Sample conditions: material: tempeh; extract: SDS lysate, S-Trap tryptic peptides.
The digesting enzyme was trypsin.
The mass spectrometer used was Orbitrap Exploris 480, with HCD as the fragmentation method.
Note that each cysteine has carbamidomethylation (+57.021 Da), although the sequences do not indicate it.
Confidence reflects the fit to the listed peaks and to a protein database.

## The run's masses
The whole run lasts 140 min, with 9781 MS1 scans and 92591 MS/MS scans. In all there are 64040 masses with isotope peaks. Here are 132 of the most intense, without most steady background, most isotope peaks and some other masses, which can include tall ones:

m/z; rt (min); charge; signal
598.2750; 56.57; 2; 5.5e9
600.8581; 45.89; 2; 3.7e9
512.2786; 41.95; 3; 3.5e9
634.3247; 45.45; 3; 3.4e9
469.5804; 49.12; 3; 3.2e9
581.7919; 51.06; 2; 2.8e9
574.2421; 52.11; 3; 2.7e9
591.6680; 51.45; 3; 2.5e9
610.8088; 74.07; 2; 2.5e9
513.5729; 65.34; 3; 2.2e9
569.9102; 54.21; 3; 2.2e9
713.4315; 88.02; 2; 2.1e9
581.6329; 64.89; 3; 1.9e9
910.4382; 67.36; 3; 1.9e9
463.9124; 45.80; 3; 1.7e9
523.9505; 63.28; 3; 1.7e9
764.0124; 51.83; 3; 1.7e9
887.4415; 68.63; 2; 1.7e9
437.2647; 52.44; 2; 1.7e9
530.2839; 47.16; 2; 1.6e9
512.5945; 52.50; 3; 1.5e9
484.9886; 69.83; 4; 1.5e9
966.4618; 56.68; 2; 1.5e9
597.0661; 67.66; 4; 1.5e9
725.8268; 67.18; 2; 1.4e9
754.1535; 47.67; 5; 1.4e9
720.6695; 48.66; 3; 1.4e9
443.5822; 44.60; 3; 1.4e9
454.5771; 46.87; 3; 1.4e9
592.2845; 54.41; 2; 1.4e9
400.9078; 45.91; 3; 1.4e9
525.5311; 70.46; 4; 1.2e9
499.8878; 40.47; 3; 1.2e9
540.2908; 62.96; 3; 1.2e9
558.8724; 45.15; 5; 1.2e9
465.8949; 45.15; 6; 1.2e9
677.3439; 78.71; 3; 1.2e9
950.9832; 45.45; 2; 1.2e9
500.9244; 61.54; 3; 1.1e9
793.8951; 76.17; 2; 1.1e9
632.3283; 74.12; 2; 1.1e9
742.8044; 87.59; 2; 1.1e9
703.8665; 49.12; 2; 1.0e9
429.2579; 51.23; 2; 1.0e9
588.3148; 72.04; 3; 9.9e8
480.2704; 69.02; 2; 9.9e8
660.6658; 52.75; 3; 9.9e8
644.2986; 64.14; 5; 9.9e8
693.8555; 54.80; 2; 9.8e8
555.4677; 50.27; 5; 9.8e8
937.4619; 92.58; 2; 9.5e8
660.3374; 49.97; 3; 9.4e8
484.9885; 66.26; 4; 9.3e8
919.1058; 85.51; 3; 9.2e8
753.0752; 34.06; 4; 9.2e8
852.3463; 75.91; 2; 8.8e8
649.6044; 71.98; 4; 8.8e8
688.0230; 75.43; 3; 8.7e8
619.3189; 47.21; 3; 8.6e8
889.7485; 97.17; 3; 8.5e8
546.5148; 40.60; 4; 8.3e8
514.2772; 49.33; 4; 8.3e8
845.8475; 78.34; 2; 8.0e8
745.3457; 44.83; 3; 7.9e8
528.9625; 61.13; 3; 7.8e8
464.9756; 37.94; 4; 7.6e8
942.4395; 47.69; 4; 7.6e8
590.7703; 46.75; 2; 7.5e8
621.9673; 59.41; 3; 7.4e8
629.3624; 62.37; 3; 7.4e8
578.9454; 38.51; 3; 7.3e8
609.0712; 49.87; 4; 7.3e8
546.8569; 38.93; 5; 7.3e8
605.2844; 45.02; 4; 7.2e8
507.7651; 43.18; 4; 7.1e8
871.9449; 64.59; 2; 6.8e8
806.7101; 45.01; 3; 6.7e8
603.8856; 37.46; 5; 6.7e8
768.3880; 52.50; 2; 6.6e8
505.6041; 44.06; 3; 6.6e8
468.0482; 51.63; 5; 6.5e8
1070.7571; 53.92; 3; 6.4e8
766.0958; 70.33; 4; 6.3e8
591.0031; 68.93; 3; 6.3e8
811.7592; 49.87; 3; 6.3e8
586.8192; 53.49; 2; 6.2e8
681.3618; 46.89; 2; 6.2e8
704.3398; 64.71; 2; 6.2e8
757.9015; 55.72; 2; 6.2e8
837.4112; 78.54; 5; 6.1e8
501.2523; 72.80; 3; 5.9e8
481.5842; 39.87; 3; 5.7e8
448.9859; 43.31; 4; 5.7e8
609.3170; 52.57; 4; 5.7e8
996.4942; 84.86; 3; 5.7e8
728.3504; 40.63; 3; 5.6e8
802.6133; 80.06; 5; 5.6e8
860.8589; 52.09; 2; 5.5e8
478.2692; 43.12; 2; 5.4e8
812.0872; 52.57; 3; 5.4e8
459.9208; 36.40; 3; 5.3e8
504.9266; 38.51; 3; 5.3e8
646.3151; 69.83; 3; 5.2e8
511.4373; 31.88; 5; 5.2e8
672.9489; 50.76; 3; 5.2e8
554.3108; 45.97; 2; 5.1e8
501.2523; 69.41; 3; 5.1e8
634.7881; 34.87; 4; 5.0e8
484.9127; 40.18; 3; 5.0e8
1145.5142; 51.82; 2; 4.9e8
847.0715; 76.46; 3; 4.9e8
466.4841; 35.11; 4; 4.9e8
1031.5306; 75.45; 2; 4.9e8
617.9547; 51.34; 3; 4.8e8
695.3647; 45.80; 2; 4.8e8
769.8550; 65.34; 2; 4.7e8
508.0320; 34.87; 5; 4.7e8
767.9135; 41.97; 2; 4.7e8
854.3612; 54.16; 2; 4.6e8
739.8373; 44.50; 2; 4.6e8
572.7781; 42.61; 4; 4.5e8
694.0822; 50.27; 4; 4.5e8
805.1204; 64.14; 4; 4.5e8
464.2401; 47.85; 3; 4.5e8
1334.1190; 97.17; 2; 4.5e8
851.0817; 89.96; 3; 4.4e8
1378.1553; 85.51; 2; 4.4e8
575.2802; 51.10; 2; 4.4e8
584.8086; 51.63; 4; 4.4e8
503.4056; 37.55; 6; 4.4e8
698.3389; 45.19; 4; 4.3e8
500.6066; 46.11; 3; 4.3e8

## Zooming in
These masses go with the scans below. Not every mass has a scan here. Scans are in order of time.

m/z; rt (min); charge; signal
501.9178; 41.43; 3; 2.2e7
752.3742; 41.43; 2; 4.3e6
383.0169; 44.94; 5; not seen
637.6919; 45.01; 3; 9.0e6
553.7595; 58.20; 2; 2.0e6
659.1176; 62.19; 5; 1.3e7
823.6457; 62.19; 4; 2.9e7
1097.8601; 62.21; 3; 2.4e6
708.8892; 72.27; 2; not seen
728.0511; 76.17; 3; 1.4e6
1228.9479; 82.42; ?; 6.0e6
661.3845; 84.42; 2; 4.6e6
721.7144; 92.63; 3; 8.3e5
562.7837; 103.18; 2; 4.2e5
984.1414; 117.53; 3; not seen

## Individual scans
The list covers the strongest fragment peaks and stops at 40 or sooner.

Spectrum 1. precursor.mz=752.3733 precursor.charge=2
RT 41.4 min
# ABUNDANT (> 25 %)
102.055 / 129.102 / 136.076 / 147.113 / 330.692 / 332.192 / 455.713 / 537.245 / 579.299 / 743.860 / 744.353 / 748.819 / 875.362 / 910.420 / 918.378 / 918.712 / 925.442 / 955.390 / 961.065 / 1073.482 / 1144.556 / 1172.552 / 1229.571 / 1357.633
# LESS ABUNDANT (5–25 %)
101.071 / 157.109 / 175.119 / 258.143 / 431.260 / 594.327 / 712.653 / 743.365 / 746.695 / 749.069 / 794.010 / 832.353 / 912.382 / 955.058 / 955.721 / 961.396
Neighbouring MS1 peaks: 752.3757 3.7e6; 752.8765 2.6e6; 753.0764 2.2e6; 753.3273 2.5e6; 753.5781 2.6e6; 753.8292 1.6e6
Peptide call: RHVADMAEYVGQK [99%]
Fragment ions:
| m/z | ion |
|---|---|
| 147.113 | y1 +K |
| 332.192 | y3 +GQ |
| 431.260 | y4 +V |
| 594.327 | y5 +Y |
| 925.442 | y8 +MAE |
| 579.299 | b5 |
| 910.420 | b8 +MAE |
| 455.713 | b8++ |
| 1073.482 | b9 +Y |
| 537.245 | b9++ |
| 1172.552 | b10 +V |
| 1229.571 | b11 +G |
| 1357.633 | b12 +Q |
| 129.102 | y1-H2O |
| 258.143 | y2-NH3 |
| 1144.556 | a10 |
| 743.365 | precursor-H2O++ |
| 743.860 | precursor-NH3++ |
| 101.071 | imm(Q) |
| 102.055 | imm(E) |
| 136.076 | imm(Y) |

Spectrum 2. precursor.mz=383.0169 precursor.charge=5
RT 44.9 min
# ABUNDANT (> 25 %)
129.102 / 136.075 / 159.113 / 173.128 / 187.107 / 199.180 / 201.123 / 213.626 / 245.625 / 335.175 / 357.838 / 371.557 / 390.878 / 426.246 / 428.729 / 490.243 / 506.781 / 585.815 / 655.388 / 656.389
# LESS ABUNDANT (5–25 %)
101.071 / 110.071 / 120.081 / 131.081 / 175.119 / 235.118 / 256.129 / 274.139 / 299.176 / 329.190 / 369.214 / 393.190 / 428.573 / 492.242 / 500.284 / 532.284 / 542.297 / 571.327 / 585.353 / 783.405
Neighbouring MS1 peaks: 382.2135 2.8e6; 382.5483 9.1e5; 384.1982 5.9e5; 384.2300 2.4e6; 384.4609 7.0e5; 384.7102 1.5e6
Peptide call: SVSLQLISATKADAHGKGK [90%]
Fragment ions:
| m/z | ion |
|---|---|
| 299.176 | y6++ |
| 783.405 | y8 +AD |
| 506.781 | y10++ +TK |
| 542.297 | y11++ +A |
| 585.815 | y12++ +S |
| 390.878 | y12+++ |
| 428.573 | y13+++ +I |
| 187.107 | b2 +SV |
| 274.139 | b3 +S |
| 129.102 | y1-H2O |
| 256.129 | b3-H2O |
| 369.214 | b4-H2O |
| 159.113 | a2 |
| 101.071 | imm(Q) |
| 110.071 | imm(H) |

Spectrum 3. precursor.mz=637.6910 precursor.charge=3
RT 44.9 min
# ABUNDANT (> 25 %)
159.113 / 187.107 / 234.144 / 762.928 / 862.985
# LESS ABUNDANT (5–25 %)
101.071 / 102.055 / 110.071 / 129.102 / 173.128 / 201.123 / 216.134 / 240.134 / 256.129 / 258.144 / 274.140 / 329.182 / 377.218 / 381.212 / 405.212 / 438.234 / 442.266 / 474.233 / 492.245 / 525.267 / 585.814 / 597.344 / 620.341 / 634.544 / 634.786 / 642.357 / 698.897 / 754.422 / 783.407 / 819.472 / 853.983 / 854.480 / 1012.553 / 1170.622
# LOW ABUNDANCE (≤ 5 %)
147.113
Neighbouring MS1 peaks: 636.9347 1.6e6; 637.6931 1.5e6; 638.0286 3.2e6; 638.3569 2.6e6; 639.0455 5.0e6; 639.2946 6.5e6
Same neutral mass as scan 2, at another charge and at about the same time. Recurring here: scan 2's b2, b3, y8 and y12++.
Peptide call: SVSLQLISATKADAHGKGK [99%]
Fragment ions:
| m/z | ion |
|---|---|
| 147.113 | y1 +K |
| 597.344 | y6 |
| 783.407 | y8 +AD |
| 1012.553 | y10 +TK |
| 1170.622 | y12 +SA |
| 585.814 | y12++ |
| 642.357 | y13++ +I |
| 698.897 | y14++ +L |
| 762.928 | y15++ +Q |
| 819.472 | y16++ +L |
| 862.985 | y17++ +S |
| 187.107 | b2 +SV |
| 274.140 | b3 +S |
| 854.480 | b17++ |
| 129.102 | y1-H2O |
| 754.422 | y15-NH3++ |
| 853.983 | y17-H2O++ |
| 256.129 | b3-H2O |
| 159.113 | a2 |
| 173.128 | internal SL-CO |
| 201.123 | internal SL |
| 329.182 | internal SLQ |
| 442.266 | internal SLQL |
| 101.071 | imm(Q) |
| 110.071 | imm(H) |

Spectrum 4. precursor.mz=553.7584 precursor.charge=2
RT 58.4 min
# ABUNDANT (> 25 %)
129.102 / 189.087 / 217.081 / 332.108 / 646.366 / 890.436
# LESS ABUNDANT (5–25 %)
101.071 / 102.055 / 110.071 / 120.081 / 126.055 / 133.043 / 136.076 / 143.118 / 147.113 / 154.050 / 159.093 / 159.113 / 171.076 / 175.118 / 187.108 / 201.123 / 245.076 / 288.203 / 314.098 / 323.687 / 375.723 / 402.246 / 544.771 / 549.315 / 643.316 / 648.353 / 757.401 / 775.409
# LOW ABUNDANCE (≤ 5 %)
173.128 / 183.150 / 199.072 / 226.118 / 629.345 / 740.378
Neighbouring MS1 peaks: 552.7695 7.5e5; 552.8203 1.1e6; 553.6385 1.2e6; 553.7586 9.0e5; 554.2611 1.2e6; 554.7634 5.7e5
Peptide call: SEDEPFNLR [99%]
Fragment ions:
| m/z | ion |
|---|---|
| 175.118 | y1 +R |
| 288.203 | y2 +L |
| 402.246 | y3 +N |
| 549.315 | y4 +F |
| 646.366 | y5 +P |
| 323.687 | y5++ |
| 775.409 | y6 +E |
| 890.436 | y7 +D |
| 217.081 | b2 +SE |
| 332.108 | b3 +D |
| 629.345 | y5-NH3 |
| 757.401 | y6-H2O |
| 199.072 | b2-H2O |
| 314.098 | b3-H2O |
| 189.087 | a2 |
| 245.076 | internal ED |
| 102.055 | imm(E) |
| 120.081 | imm(F) |

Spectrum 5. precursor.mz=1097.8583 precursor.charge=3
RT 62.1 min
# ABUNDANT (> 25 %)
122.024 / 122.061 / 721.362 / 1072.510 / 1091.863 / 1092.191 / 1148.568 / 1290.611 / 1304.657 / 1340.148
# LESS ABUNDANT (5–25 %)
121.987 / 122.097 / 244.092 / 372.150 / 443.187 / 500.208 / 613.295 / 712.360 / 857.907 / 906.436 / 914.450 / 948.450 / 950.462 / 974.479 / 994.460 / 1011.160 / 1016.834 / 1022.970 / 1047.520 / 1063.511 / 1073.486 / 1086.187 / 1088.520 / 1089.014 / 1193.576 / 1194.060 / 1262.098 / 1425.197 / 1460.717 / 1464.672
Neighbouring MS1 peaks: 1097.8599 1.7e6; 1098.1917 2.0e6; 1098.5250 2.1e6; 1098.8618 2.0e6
Peptide call: NEQAGLVGHQDVTDITGDHGVTVTETTFHGR [99%]
Fragment ions:
| m/z | ion |
|---|---|
| 948.450 | y8 |
| 1047.520 | y9 +V |
| 1148.568 | y10 +T |
| 1304.657 | y12 +GV |
| 721.362 | y13++ +H |
| 857.907 | y16++ +TGD |
| 914.450 | y17++ +I |
| 1193.576 | y22++ |
| 1262.098 | y23++ +H |
| 1290.611 | y24++ +G |
| 1340.148 | y25++ +V |
| 1425.197 | y27++ +GL |
| 1460.717 | y28++ +A |
| 1016.834 | y29+++ +Q |
| 244.092 | b2 +NE |
| 372.150 | b3 +Q |
| 443.187 | b4 +A |
| 500.208 | b5 +G |
| 613.295 | b6 +L |
| 712.360 | b7 +V |
| 906.436 | b9 +GH |
| 1464.672 | b14 |
| 994.460 | b19++ |
| 1022.970 | b20++ +G |
| 1072.510 | b21++ +V |
| 1063.511 | b21-H2O++ |
| 1091.863 | precursor-H2O+++ |
| 1092.191 | precursor-NH3+++ |

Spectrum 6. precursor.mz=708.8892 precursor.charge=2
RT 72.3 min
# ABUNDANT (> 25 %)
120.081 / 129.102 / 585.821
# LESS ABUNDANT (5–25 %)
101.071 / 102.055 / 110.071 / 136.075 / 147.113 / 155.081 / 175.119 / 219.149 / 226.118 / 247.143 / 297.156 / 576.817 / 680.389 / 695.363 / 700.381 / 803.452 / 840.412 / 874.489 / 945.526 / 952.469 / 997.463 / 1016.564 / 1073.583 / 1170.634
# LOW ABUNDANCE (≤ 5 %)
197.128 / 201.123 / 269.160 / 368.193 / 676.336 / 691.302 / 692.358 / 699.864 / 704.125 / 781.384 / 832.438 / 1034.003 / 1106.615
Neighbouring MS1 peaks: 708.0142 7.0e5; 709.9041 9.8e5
Peptide call: FVPGAAATEIELAK [99%]
Fragment ions:
| m/z | ion |
|---|---|
| 147.113 | y1 +K |
| 803.452 | y7 |
| 874.489 | y8 +A |
| 945.526 | y9 +A |
| 1016.564 | y10 +A |
| 1073.583 | y11 +G |
| 1170.634 | y12 +P |
| 585.821 | y12++ |
| 247.143 | b2 +FV |
| 129.102 | y1-H2O |
| 201.123 | y2-NH3 |
| 576.817 | y12-H2O++ |
| 219.149 | a2 |
| 700.381 | precursor-NH3++ |
| 155.081 | internal PG |
| 197.128 | internal VP |
| 226.118 | internal PGA |
| 297.156 | internal PGAA |
| 368.193 | internal PGAAA |
| 102.055 | imm(E) |
| 120.081 | imm(F) |

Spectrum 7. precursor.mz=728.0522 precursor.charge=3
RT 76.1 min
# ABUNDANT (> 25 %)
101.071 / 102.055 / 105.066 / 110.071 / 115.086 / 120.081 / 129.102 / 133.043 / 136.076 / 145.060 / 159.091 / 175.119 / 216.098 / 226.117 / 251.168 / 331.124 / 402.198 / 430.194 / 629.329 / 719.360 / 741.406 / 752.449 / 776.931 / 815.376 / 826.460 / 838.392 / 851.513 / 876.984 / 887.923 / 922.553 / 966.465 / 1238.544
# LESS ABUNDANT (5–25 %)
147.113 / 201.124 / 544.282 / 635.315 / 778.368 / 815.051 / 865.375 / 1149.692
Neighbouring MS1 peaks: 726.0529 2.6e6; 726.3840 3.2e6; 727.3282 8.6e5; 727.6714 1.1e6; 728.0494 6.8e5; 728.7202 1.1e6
Peptide call: SGADVTVASSSANLAVQALHGVK [99%]
Fragment ions:
| m/z | ion |
|---|---|
| 147.113 | y1 +K |
| 752.449 | y7 |
| 851.513 | y8 +V |
| 922.553 | y9 +A |
| 1149.692 | y11 +NL |
| 741.406 | y15++ |
| 776.931 | y16++ +A |
| 826.460 | y17++ +V |
| 876.984 | y18++ +T |
| 145.060 | b2 +SG |
| 216.098 | b3 +A |
| 331.124 | b4 +D |
| 430.194 | b5 +V |
| 129.102 | y1-H2O |
| 402.198 | a5 |
| 201.124 | internal VT |
| 101.071 | imm(Q) |
| 110.071 | imm(H) |

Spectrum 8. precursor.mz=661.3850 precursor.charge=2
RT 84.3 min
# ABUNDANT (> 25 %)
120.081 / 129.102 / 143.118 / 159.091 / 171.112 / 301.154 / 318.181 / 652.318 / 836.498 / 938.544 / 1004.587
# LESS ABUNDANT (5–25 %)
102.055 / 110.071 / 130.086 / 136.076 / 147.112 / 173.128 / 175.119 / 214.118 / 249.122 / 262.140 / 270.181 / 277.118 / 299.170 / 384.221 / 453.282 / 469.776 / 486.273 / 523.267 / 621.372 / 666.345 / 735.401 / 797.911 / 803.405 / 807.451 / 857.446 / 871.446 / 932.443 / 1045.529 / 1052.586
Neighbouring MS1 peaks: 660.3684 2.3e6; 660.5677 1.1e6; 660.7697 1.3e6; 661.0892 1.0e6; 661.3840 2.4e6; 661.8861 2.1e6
Peptide call: AVVNPLKNPAWL [90%]
Fragment ions:
| m/z | ion |
|---|---|
| 318.181 | y2 +WL |
| 486.273 | y4 +PA |
| 938.544 | y8 |
| 469.776 | y8++ |
| 1052.586 | y9 +N |
| 171.112 | b2 +AV |
| 270.181 | b3 +V |
| 384.221 | b4 +N |
| 836.498 | b8 |
| 1004.587 | b10 +PA |
| 143.118 | a2 |
| 214.118 | internal VN |
| 453.282 | internal NPLK |
| 621.372 | internal PLKNPA |
| 159.091 | imm(W) |

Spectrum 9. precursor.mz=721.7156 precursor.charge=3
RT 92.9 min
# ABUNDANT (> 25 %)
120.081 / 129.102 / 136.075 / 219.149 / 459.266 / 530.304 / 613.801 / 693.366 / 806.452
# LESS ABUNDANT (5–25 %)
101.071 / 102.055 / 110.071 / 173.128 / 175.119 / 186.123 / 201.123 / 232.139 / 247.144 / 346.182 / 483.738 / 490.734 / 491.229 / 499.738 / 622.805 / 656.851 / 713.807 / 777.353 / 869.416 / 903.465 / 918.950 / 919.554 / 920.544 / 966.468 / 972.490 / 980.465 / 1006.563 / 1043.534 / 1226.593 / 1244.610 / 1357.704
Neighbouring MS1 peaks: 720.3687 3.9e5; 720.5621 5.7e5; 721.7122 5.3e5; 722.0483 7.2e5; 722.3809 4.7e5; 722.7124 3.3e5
Peptide call: FVPHYTLNANSIIYALNGR [99%]
Fragment ions:
| m/z | ion |
|---|---|
| 175.119 | y1 +R |
| 232.139 | y2 +G |
| 346.182 | y3 +N |
| 459.266 | y4 +L |
| 530.304 | y5 +A |
| 693.366 | y6 +Y |
| 806.452 | y7 +I |
| 1006.563 | y9 +SI |
| 247.144 | b2 +FV |
| 972.490 | b8 |
| 1043.534 | b9 +A |
| 1244.610 | b11 +NS |
| 622.805 | b11++ |
| 1357.704 | b12 +I |
| 1226.593 | b11-H2O |
| 613.801 | b11-H2O++ |
| 219.149 | a2 |
| 173.128 | internal SI-CO |
| 201.123 | internal SI |
| 110.071 | imm(H) |
| 120.081 | imm(F) |
| 136.075 | imm(Y) |

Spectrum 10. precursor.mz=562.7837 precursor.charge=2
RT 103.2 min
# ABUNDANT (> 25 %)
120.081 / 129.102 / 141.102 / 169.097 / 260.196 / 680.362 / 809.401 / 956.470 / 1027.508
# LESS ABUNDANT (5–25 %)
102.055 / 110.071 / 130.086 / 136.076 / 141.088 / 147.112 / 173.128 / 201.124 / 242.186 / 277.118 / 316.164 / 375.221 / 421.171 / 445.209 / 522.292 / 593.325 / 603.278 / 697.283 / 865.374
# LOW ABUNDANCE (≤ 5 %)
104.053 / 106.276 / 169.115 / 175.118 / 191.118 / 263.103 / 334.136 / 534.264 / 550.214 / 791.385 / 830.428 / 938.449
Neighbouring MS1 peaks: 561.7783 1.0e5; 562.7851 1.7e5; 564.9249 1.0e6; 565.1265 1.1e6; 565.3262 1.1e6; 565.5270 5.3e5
Peptide call: PAFESAFDLK [99%]
Fragment ions:
| m/z | ion |
|---|---|
| 147.112 | y1 +K |
| 260.196 | y2 +L |
| 375.221 | y3 +D |
| 522.292 | y4 +F |
| 593.325 | y5 +A |
| 680.362 | y6 +S |
| 809.401 | y7 +E |
| 956.470 | y8 +F |
| 1027.508 | y9 +A |
| 169.097 | b2 +PA |
| 316.164 | b3 +F |
| 445.209 | b4 +E |
| 603.278 | b6 +SA |
| 865.374 | b8 +FD |
| 129.102 | y1-H2O |
| 130.086 | y1-NH3 |
| 242.186 | y2-H2O |
| 791.385 | y7-H2O |
| 938.449 | y8-H2O |
| 141.102 | a2 |
| 263.103 | internal FD |
| 277.118 | internal FE |
| 334.136 | internal AFD |
| 421.171 | internal SAFD |
| 102.055 | imm(E) |
| 120.081 | imm(F) |

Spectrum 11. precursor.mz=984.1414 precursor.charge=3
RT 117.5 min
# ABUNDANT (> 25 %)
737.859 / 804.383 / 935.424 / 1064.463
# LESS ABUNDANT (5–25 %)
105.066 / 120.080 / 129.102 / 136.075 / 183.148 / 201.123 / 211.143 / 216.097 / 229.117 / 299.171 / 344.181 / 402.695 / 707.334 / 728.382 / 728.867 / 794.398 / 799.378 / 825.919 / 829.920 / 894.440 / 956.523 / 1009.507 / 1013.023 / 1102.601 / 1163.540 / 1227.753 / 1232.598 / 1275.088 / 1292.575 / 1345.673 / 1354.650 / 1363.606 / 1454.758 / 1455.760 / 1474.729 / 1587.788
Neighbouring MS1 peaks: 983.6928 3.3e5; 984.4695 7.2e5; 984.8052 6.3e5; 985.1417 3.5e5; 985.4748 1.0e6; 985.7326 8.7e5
Peptide call: DLSQADFGRLEIELAEVEMPGLMACR [90%]
Fragment ions:
| m/z | ion |
|---|---|
| 707.334 | y6 |
| 804.383 | y7 +P |
| 402.695 | y7++ |
| 935.424 | y8 +M |
| 1064.463 | y9 +E |
| 1163.540 | y10 +V |
| 1292.575 | y11 +E |
| 1363.606 | y12 +A |
| 229.117 | b2 +DL |
| 1232.598 | b11 |
| 1345.673 | b12 +I |
| 1474.729 | b13 +E |
| 737.859 | b13++ |
| 1587.788 | b14 +L |
| 794.398 | b14++ |
| 829.920 | b15++ +A |
| 894.440 | b16++ +E |
| 201.123 | a2 |
| 216.097 | internal SQ |
| 120.080 | imm(F) |

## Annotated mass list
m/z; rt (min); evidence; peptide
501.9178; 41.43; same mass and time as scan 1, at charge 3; RHVADMAEYVGQK
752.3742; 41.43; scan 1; RHVADMAEYVGQK
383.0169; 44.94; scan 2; SVSLQLISATKADAHGKGK
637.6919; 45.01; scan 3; SVSLQLISATKADAHGKGK
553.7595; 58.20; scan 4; SEDEPFNLR
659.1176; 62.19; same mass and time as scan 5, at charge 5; NEQAGLVGHQDVTDITGDHGVTVTETTFHGR
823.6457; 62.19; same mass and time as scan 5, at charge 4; NEQAGLVGHQDVTDITGDHGVTVTETTFHGR
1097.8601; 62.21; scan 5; NEQAGLVGHQDVTDITGDHGVTVTETTFHGR
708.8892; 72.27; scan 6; FVPGAAATEIELAK
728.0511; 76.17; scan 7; SGADVTVASSSANLAVQALHGVK
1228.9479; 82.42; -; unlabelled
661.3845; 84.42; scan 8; AVVNPLKNPAWL
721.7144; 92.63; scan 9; FVPHYTLNANSIIYALNGR
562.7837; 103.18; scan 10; PAFESAFDLK
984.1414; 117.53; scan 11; DLSQADFGRLEIELAEVEMPGLMACR